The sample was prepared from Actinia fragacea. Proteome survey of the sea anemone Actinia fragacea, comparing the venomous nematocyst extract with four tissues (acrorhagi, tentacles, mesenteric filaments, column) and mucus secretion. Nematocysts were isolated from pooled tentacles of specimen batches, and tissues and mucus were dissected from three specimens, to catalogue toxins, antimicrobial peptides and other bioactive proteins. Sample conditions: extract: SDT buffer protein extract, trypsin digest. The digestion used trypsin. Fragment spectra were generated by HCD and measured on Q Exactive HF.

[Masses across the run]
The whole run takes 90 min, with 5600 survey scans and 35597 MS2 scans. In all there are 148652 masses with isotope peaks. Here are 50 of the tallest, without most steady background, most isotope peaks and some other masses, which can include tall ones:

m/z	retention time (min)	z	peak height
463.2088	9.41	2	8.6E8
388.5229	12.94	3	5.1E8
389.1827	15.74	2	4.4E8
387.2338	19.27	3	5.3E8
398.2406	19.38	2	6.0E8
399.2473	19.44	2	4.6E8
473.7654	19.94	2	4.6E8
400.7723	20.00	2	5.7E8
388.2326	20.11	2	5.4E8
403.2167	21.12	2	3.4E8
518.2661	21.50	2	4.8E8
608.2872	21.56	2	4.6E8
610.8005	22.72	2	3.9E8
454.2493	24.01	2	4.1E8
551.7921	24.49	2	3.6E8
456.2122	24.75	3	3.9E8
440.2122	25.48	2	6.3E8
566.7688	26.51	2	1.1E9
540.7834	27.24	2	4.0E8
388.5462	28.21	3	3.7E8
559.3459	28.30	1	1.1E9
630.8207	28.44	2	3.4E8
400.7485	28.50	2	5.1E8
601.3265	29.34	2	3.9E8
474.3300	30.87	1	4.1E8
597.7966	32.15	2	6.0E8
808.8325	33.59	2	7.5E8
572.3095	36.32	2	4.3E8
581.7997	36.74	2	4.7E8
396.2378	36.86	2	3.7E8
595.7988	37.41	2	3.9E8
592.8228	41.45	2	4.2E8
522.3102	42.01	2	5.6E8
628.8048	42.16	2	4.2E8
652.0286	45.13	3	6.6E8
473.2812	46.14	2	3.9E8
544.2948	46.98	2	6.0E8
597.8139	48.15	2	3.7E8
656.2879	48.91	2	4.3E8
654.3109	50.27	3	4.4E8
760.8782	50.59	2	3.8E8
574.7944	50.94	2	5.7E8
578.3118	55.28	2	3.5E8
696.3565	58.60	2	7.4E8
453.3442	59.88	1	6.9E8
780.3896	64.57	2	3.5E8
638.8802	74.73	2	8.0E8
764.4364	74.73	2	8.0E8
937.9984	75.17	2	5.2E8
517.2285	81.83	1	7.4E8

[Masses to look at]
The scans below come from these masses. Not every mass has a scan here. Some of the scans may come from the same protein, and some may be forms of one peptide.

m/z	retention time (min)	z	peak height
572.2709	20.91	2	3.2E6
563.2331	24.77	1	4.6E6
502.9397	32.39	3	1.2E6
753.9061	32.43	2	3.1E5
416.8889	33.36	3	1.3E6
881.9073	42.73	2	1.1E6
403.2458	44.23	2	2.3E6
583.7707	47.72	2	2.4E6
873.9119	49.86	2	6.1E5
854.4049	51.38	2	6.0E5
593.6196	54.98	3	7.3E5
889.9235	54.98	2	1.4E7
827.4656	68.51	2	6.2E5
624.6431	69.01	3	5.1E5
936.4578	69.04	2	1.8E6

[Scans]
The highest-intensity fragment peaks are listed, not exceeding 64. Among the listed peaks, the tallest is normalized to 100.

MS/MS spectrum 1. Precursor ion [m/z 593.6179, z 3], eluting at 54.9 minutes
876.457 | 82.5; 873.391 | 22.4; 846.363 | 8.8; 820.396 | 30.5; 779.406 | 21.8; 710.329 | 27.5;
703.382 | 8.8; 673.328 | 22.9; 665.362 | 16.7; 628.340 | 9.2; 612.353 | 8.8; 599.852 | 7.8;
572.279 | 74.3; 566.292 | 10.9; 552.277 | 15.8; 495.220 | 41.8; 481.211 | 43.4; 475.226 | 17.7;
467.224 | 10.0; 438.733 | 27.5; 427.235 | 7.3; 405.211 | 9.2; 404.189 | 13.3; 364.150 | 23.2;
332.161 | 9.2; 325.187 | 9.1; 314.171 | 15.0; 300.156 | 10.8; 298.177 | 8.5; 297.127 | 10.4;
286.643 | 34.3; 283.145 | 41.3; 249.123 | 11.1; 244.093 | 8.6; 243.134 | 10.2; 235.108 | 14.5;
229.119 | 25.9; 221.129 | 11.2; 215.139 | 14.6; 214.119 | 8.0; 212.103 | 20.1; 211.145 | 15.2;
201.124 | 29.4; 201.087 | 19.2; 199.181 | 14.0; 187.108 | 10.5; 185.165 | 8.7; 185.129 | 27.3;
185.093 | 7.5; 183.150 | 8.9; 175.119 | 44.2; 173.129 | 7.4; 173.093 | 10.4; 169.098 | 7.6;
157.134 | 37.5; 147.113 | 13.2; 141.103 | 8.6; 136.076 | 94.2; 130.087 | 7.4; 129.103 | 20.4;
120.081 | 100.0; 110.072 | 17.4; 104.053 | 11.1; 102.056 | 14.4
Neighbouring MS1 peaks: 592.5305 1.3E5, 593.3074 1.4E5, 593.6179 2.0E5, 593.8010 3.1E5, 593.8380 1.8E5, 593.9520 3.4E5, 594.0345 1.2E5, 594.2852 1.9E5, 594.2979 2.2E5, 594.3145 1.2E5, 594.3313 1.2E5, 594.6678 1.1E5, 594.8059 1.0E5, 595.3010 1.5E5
Peptide matches:
1) ALEMASNELFTPAGGDR (prob. 0.99)
Marked peaks: 175.119 = y(1) +R, 404.189 = y(4) +GGD, 475.226 = y(5) +A, 572.279 = y(6) +P, 286.643 = y(6)^2+, 673.328 = y(7) +T, 820.396 = y(8) +F, 185.129 = b(2) +AL, 314.171 = b(3) +E, 846.363 = b(8), 157.134 = a(2), 102.056 = imm E, 104.053 = imm M, 120.081 = imm F

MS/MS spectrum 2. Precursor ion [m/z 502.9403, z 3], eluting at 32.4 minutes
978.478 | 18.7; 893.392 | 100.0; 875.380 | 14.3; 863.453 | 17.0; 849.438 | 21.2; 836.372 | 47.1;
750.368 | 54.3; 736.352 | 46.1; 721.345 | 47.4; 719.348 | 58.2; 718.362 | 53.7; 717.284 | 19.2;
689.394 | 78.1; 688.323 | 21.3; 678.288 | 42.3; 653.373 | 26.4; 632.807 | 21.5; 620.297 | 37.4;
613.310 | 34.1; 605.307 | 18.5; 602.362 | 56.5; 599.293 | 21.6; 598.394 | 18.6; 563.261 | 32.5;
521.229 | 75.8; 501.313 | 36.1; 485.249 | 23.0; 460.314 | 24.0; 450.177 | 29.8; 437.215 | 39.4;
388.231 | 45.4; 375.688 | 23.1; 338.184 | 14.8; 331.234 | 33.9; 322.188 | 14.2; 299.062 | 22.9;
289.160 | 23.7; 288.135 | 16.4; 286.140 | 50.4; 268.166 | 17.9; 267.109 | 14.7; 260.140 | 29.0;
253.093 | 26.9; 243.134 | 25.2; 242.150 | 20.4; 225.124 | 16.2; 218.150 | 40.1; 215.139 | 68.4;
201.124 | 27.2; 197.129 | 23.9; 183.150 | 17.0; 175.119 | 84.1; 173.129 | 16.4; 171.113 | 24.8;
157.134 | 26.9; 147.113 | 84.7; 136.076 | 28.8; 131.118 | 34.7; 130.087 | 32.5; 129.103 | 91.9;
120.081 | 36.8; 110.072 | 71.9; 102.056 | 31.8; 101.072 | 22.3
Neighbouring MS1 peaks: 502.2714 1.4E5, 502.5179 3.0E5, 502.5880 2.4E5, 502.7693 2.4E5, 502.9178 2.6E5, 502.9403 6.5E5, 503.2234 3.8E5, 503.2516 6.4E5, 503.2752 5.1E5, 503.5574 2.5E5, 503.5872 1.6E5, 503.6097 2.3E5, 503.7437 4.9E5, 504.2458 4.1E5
Peptide matches:
1) AIHDPANVSTLVNR (prob. 0.99)
Marked peaks: 175.119 = y(1) +R, 289.160 = y(2) +N, 388.231 = y(3) +V, 501.313 = y(4) +L, 602.362 = y(5) +T, 689.394 = y(6) +S, 322.188 = b(3) +AIH, 437.215 = b(4) +D, 605.307 = b(6) +PA, 719.348 = b(7) +N, 157.134 = a(2), 110.072 = imm H
Probably mixed in: LGDTVWC[Carbamidomethyl]R [z=2] - 171.113 = b(2), 286.140 = b(3), 521.229 = y(3), 620.297 = y(4), 721.345 = y(5), 836.372 = y(6), 893.392 = y(7)

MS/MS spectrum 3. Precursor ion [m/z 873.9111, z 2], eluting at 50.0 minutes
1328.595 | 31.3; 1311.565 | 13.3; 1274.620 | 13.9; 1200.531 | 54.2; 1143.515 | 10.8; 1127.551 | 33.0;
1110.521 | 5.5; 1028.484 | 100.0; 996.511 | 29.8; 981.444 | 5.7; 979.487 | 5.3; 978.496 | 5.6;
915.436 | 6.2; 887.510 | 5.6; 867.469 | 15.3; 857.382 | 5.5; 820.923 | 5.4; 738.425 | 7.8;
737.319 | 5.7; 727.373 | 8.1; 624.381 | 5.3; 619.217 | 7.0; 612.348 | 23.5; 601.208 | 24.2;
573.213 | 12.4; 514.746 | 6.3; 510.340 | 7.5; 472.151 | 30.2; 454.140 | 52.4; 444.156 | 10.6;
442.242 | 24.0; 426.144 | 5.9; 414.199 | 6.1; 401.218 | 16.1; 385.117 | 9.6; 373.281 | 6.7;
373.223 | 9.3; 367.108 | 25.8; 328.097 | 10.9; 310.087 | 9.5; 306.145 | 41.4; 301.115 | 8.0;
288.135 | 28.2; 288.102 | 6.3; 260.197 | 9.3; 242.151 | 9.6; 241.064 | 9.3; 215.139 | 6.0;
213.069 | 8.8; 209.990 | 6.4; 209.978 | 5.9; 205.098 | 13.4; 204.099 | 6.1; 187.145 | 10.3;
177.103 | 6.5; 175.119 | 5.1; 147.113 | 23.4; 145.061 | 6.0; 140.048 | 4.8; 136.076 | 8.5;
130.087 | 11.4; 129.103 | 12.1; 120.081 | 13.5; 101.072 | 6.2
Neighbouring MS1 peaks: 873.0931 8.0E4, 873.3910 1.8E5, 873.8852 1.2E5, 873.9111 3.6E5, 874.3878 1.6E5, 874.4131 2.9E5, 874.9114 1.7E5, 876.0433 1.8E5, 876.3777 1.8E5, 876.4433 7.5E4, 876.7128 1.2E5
Peptide matches:
1) GFTIQGDP[Oxidation]GMDGLP[Oxidation]GPR (prob. 0.70)
Marked peaks: 175.119 = y(1) +R, 442.242 = y(4) +P[Oxidation]GP, 612.348 = y(6) +GL, 727.373 = y(7) +D, 915.436 = y(9) +GM, 1028.484 = y(10) +P[Oxidation], 514.746 = y(10)^2+, 1143.515 = y(11) +D, 1200.531 = y(12) +G, 1328.595 = y(13) +Q, 205.098 = b(2) +GF, 306.145 = b(3) +T, 1311.565 = y(13)-NH3, 288.135 = b(3)-H2O, 401.218 = b(4)-H2O, 177.103 = a(2), 187.145 = internal TI-CO, 215.139 = internal TI, 242.151 = internal IQ, 301.115 = internal QGD, 414.199 = internal IQGD, 101.072 = imm Q, 120.081 = imm F

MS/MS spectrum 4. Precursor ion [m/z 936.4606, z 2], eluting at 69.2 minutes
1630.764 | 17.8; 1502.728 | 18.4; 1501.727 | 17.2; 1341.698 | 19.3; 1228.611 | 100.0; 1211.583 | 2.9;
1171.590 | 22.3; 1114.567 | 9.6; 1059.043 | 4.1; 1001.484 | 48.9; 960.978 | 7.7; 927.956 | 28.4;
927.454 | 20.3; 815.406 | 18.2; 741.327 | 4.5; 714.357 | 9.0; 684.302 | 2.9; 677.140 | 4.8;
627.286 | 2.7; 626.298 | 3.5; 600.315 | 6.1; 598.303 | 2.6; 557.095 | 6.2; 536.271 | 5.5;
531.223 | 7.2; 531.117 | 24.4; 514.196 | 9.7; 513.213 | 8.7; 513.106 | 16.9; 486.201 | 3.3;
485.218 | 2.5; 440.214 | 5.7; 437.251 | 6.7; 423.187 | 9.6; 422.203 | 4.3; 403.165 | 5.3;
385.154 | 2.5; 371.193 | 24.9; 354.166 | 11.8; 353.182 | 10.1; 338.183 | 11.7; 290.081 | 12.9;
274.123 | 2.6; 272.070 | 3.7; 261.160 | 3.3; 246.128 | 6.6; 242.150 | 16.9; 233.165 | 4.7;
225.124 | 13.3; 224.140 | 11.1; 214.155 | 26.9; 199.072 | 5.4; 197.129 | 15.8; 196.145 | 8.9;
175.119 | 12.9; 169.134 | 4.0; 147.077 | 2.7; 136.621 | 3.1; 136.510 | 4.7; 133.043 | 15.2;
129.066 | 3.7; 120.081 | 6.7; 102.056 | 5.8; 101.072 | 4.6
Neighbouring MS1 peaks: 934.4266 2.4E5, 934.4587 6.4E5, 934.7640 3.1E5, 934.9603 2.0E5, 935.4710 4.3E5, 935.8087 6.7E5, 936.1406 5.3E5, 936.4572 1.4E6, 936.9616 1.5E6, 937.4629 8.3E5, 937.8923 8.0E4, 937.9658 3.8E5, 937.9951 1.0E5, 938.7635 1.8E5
Peptide matches:
1) QLEC[Carbamidomethyl]IGGIWTNYVYR (prob. 0.99)
Marked peaks: 175.119 = y(1) +R, 338.183 = y(2) +Y, 437.251 = y(3) +V, 600.315 = y(4) +Y, 714.357 = y(5) +N, 815.406 = y(6) +T, 1001.484 = y(7) +W, 1114.567 = y(8) +I, 1171.590 = y(9) +G, 1228.611 = y(10) +G, 1341.698 = y(11) +I, 1501.727 = y(12) +C[Carbamidomethyl], 1630.764 = y(13) +E, 242.150 = b(2) +QL, 371.193 = b(3) +E, 531.223 = b(4) +C[Carbamidomethyl], 1211.583 = y(10)-NH3, 224.140 = b(2)-H2O, 225.124 = b(2)-NH3, 353.182 = b(3)-H2O, 354.166 = b(3)-NH3, 513.213 = b(4)-H2O, 514.196 = b(4)-NH3, 626.298 = b(5)-H2O, 627.286 = b(5)-NH3, 684.302 = b(6)-NH3, 741.327 = b(7)-NH3, 101.072 = a(1), 214.155 = a(2), 927.454 = parent-H2O^2+, 246.128 = internal C[Carbamidomethyl]I-CO, 272.070 = internal EC[Carbamidomethyl]-H2O, 274.123 = internal C[Carbamidomethyl]I, 290.081 = internal EC[Carbamidomethyl], 385.154 = internal LEC[Carbamidomethyl]-H2O, 403.165 = internal LEC[Carbamidomethyl], 102.056 = imm E, 133.043 = imm C(cam), 927.956 = parent-H2O^2+ 13C, 1502.728 = y(12) 13C

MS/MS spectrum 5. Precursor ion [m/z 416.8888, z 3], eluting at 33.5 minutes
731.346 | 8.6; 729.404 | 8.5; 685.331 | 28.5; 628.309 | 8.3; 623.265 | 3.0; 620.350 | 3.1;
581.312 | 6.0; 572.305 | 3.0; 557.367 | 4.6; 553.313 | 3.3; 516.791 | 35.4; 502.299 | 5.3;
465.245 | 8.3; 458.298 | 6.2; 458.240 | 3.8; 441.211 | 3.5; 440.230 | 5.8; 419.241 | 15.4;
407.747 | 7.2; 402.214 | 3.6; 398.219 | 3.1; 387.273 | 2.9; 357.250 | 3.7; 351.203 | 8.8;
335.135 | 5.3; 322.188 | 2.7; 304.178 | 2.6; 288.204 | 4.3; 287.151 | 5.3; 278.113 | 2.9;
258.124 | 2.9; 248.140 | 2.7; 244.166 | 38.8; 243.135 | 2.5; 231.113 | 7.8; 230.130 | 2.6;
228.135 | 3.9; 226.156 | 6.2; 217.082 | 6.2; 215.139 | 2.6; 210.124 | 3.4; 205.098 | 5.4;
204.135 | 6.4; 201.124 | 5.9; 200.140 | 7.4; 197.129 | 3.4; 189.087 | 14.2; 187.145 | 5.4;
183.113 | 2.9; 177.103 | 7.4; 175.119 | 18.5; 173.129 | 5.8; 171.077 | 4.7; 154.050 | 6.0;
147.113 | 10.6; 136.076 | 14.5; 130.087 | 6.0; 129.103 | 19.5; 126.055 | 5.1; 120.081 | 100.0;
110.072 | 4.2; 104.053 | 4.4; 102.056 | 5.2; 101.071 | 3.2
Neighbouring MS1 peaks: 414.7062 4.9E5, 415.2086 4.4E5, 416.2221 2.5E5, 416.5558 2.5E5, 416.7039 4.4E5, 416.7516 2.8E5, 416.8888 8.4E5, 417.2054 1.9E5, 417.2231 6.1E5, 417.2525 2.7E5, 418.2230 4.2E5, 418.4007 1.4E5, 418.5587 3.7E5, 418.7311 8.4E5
Peptide matches:
1) SEFRPNVPFR (prob. 0.99)
Marked peaks: 175.119 = y(1) +R, 322.188 = y(2) +F, 419.241 = y(3) +P, 210.124 = y(3)^2+, 729.404 = y(6) +PNV, 516.791 = y(8)^2+ +FR, 581.312 = y(9)^2+ +E, 217.082 = b(2) +SE, 731.346 = b(6), 304.178 = y(2)-H2O, 402.214 = y(3)-NH3, 572.305 = y(9)-H2O^2+, 189.087 = a(2), 197.129 = internal VP, 458.240 = internal NVPF, 102.056 = imm E, 120.081 = imm F

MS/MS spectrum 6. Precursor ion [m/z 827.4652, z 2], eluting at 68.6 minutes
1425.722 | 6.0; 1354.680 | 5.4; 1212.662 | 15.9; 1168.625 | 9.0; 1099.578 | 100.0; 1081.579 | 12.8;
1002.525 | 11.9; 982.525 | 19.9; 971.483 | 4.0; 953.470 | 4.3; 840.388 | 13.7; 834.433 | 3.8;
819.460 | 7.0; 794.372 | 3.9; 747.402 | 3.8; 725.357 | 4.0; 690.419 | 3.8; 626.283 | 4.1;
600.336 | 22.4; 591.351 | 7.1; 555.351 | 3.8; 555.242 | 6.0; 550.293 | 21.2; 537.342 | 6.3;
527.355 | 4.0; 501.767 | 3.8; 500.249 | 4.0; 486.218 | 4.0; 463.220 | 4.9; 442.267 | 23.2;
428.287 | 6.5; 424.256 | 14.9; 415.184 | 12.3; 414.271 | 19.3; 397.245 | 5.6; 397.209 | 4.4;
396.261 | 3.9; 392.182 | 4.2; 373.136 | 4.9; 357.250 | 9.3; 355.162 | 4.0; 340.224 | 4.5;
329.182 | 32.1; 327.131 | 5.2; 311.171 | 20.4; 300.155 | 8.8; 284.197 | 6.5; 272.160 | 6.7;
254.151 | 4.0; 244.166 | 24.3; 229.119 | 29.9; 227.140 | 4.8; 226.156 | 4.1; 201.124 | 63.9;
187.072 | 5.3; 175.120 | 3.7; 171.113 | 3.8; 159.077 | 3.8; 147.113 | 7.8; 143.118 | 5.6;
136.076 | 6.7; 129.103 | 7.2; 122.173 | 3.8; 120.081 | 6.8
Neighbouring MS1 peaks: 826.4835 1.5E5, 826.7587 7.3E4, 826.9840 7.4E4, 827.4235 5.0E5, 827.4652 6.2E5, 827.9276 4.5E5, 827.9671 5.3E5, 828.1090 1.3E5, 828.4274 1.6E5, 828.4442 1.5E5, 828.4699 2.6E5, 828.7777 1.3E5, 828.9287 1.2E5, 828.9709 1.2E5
Peptide matches:
1) SALGILPPASFPQDLK (prob. 0.99)
Marked peaks: 147.113 = y(1) +K, 600.336 = y(5), 747.402 = y(6) +F, 834.433 = y(7) +S, 1002.525 = y(9) +PA, 501.767 = y(9)^2+, 1099.578 = y(10) +P, 550.293 = y(10)^2+, 1212.662 = y(11) +L, 159.077 = b(2) +SA, 272.160 = b(3) +L, 329.182 = b(4) +G, 442.267 = b(5) +I, 555.351 = b(6) +L, 129.103 = y(1)-H2O, 254.151 = b(3)-H2O, 311.171 = b(4)-H2O, 424.256 = b(5)-H2O, 537.342 = b(6)-H2O, 244.166 = a(3), 414.271 = a(5), 527.355 = a(6), 143.118 = internal LG-CO, 171.113 = internal LG, 284.197 = internal LGI, 500.249 = internal PPASF, 120.081 = imm F
Probably mixed in: DIADASVYEVYALPK [z=2] - 229.119 = b(2), 300.155 = b(3), 357.250 = y(3), 415.184 = b(4), 428.287 = y(4), 486.218 = b(5), 591.351 = y(5), 690.419 = y(6), 819.460 = y(7), 982.525 = y(8), 1168.625 = y(10), 1354.680 = y(12), 1425.722 = y(13)

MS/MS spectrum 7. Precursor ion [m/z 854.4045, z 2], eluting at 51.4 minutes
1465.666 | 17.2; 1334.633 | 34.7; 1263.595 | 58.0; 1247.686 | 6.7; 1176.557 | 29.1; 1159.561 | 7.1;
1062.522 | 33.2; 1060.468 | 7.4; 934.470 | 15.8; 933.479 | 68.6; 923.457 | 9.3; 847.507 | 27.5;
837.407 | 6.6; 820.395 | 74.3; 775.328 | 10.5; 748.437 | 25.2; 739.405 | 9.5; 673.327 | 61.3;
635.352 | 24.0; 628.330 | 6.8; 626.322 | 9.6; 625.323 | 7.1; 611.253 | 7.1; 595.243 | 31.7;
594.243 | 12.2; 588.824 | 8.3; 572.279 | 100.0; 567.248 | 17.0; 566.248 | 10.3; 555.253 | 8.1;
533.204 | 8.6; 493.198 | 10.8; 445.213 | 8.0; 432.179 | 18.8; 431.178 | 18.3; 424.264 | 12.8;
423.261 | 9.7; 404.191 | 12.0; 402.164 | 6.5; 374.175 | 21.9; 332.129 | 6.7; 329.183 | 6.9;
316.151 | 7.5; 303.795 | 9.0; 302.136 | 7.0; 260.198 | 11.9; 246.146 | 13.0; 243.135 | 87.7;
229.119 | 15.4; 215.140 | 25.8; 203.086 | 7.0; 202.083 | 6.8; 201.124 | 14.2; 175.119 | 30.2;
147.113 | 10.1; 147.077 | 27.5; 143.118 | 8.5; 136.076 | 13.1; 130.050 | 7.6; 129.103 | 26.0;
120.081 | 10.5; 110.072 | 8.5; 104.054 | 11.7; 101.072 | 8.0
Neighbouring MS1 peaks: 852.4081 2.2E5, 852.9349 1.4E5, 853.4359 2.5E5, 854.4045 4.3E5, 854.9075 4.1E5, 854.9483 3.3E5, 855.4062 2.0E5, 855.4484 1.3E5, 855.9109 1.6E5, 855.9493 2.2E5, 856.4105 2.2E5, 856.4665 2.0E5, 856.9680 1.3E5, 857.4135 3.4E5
Relative to scan 1, the neutral mass is about 71.04 Da lighter. Recurring here: scan 1's y(1), y(4), y(6), y(7) and y(8). Shifted by that mass: that scan's b(3) to 243.135 (b(2) here), b(8) to 775.328 (b(7) here).
Peptide matches:
1) LEMASNELFTPAGGDR (prob. 0.99)
Marked peaks: 175.119 = y(1) +R, 404.191 = y(4) +GGD, 572.279 = y(6) +PA, 673.327 = y(7) +T, 820.395 = y(8) +F, 933.479 = y(9) +L, 1062.522 = y(10) +E, 1176.557 = y(11) +N, 1263.595 = y(12) +S, 1334.633 = y(13) +A, 1465.666 = y(14) +M, 243.135 = b(2) +LE, 374.175 = b(3) +M, 445.213 = b(4) +A, 775.328 = b(7) +SNE, 555.253 = y(6)-NH3, 215.140 = a(2), 202.083 = internal SN, 203.086 = internal MA, 332.129 = internal EMA, 402.164 = internal ASNE, 104.054 = imm M, 120.081 = imm F

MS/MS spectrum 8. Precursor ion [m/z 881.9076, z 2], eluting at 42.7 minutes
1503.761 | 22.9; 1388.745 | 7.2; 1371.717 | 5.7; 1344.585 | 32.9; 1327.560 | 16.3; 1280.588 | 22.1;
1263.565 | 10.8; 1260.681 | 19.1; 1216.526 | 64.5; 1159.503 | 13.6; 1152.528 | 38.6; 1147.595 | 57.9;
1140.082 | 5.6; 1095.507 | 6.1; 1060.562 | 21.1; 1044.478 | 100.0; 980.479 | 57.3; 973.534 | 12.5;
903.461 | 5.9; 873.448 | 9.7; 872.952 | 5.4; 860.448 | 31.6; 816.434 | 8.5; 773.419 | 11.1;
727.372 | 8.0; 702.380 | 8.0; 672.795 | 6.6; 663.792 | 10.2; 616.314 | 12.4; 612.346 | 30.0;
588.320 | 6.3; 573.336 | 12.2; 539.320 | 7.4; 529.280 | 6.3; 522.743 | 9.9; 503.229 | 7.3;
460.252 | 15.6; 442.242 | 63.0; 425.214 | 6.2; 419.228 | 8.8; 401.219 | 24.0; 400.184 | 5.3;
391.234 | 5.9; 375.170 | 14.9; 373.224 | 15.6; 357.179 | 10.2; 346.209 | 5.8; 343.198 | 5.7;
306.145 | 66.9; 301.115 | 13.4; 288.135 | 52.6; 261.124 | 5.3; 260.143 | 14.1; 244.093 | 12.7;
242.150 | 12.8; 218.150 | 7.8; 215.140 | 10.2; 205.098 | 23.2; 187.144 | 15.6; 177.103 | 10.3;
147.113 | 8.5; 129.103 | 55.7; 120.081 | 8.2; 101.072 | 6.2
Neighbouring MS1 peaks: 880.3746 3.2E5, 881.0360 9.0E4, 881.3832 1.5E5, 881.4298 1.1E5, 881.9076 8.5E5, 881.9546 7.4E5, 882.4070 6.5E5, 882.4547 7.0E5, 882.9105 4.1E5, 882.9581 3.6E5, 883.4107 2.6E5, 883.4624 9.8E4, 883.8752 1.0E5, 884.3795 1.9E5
Peptide matches:
1) GFTIQGDP[Oxidation]GM[Oxidation]DGLP[Oxidation]GPR (prob. 0.70)
Marked peaks: 442.242 = y(4), 612.346 = y(6) +GL, 727.372 = y(7) +D, 1044.478 = y(10) +P[Oxidation]GM[Oxidation], 522.743 = y(10)^2+, 1159.503 = y(11) +D, 1216.526 = y(12) +G, 1344.585 = y(13) +Q, 672.795 = y(13)^2+, 205.098 = b(2) +GF, 306.145 = b(3) +T, 419.228 = b(4) +I, 425.214 = y(4)-NH3, 980.479 = y(10)-CH4SO, 1095.507 = y(11)-CH4SO, 1152.528 = y(12)-CH4SO, 1280.588 = y(13)-CH4SO, 1327.560 = y(13)-NH3, 663.792 = y(13)-H2O^2+, 288.135 = b(3)-H2O, 401.219 = b(4)-H2O, 529.280 = b(5)-H2O, 177.103 = a(2), 391.234 = a(4), 187.144 = internal TI-CO, 215.140 = internal TI, 242.150 = internal IQ, 301.115 = internal QGD, 343.198 = internal TIQ, 101.072 = imm Q, 120.081 = imm F

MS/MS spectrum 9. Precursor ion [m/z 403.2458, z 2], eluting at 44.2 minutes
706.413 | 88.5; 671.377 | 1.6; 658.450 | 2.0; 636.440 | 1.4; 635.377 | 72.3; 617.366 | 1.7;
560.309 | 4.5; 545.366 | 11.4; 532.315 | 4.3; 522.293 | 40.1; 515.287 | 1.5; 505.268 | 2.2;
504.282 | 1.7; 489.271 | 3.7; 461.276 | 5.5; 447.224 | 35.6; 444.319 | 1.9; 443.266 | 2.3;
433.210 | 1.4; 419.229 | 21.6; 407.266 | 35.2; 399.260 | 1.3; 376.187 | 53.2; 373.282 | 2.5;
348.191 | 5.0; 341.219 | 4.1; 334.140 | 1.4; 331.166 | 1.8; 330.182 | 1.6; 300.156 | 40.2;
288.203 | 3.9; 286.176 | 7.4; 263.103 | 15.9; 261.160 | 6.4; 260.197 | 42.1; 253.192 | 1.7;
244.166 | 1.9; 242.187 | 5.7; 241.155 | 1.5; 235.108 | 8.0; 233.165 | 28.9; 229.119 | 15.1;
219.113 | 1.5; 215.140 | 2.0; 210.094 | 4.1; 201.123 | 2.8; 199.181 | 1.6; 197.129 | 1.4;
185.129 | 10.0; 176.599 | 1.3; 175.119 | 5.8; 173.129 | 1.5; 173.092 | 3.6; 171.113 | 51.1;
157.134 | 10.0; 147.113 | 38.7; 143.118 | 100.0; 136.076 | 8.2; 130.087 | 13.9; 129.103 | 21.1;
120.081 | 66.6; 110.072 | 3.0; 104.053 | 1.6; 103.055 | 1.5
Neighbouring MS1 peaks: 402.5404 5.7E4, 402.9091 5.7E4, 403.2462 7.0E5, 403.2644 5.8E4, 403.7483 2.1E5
Peptide matches:
1) VAIDFIK (prob. 0.99)
Marked peaks: 147.113 = y(1) +K, 260.197 = y(2) +I, 407.266 = y(3) +F, 522.293 = y(4) +D, 635.377 = y(5) +I, 706.413 = y(6) +A, 171.113 = b(2) +VA, 129.103 = y(1)-H2O, 130.087 = y(1)-NH3, 242.187 = y(2)-H2O, 504.282 = y(4)-H2O, 505.268 = y(4)-NH3, 617.366 = y(5)-H2O, 143.118 = a(2), 157.134 = internal AI-CO, 185.129 = internal AI, 201.123 = internal ID-CO, 229.119 = internal ID, 233.165 = internal FI-CO, 235.108 = internal DF-CO, 261.160 = internal FI, 263.103 = internal DF, 300.156 = internal AID, 376.187 = internal IDF, 447.224 = internal AIDF, 489.271 = internal IDFI, 120.081 = imm F

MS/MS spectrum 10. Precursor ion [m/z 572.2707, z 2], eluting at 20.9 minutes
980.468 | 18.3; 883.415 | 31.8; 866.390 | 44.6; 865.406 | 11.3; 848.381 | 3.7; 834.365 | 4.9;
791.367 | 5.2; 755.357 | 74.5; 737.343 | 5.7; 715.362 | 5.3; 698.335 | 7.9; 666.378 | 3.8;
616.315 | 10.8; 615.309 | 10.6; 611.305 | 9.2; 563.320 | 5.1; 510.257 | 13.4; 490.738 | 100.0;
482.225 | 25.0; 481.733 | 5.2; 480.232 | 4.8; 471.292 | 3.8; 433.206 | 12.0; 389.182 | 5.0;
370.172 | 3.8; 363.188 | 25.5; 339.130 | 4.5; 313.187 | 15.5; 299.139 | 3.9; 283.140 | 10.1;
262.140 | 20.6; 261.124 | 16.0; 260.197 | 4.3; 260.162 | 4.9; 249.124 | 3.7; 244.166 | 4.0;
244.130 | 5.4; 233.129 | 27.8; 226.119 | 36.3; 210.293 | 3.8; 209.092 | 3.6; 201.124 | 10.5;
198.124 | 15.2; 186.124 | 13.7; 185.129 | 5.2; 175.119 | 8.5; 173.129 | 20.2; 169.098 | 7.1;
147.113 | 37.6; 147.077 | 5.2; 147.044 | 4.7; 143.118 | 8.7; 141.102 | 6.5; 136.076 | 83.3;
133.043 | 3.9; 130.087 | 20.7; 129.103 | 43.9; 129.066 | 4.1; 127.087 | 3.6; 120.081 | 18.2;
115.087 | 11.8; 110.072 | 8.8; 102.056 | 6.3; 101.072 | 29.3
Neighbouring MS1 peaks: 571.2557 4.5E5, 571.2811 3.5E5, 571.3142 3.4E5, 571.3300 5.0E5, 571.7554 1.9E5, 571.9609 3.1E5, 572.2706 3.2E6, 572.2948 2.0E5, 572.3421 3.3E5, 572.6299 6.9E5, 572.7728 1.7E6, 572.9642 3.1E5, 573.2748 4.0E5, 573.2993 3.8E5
Peptide matches:
1) YPQGSTFTDK (prob. 0.99)
Marked peaks: 147.113 = y(1) +K, 262.140 = y(2) +D, 363.188 = y(3) +T, 510.257 = y(4) +F, 611.305 = y(5) +T, 698.335 = y(6) +S, 755.357 = y(7) +G, 883.415 = y(8) +Q, 980.468 = y(9) +P, 490.738 = y(9)^2+, 261.124 = b(2) +YP, 389.182 = b(3) +Q, 129.103 = y(1)-H2O, 130.087 = y(1)-NH3, 244.130 = y(2)-H2O, 737.343 = y(7)-H2O, 865.406 = y(8)-H2O, 866.390 = y(8)-NH3, 433.206 = y(8)-H2O^2+, 481.733 = y(9)-H2O^2+, 482.225 = y(9)-NH3^2+, 233.129 = a(2), 198.124 = internal PQ-CO, 226.119 = internal PQ, 249.124 = internal TF, 283.140 = internal PQG, 370.172 = internal PQGS, 101.072 = imm Q, 120.081 = imm F, 136.076 = imm Y

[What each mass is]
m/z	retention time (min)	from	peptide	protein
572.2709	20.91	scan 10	YPQGSTFTDK	Coadhesin-like (A0A6P8I726)
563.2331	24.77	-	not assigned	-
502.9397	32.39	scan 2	AIHDPANVSTLVNR	(S)-3-amino-2-methylpropionate transaminase (A0A6P8IL65)
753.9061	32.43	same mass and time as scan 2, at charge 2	AIHDPANVSTLVNR	(S)-3-amino-2-methylpropionate transaminase (A0A6P8IL65)
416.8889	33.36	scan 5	SEFRPNVPFR	(S)-3-amino-2-methylpropionate transaminase (A0A6P8IL65)
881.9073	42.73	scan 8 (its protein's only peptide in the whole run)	GFTIQGDP[Oxidation]GM[Oxidation]DGLP[Oxidation]GPR (uncertain)	Collagen alpha-2(IV) chain-like (A0A6P8IPT2), if the peptide is right (rests on one peptide)
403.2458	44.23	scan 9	VAIDFIK	Coadhesin-like (A0A6P8I726)
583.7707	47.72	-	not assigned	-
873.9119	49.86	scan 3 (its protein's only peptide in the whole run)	GFTIQGDP[Oxidation]GMDGLP[Oxidation]GPR (uncertain)	Collagen alpha-2(IV) chain-like (A0A6P8IPT2), if the peptide is right (rests on one peptide)
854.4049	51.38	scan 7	LEMASNELFTPAGGDR	Coadhesin-like (A0A6P8I726)
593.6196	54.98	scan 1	ALEMASNELFTPAGGDR	Coadhesin-like (A0A6P8I726)
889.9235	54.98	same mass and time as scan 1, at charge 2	ALEMASNELFTPAGGDR	Coadhesin-like (A0A6P8I726)
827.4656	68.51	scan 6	SALGILPPASFPQDLK	(S)-3-amino-2-methylpropionate transaminase (A0A6P8IL65)
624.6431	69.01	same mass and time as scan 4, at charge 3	QLEC[Carbamidomethyl]IGGIWTNYVYR	Coadhesin-like (A0A6P8I726)
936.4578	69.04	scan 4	QLEC[Carbamidomethyl]IGGIWTNYVYR	Coadhesin-like (A0A6P8I726)

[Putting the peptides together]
- Scans 1, 4, 7, 9 and 10: 5 peptides of Coadhesin-like (LOC116298718, A0A6P8I726, Actinia tenebrosa). These scans cover residues 139-153, 249-255 and 305-331 of its 415 residues.
- Scans 2, 5 and 6: 3 peptides of (S)-3-amino-2-methylpropionate transaminase (LOC116302379, A0A6P8IL65, Actinia tenebrosa). These scans cover residues 123-152 and 376-385 of its 504 residues.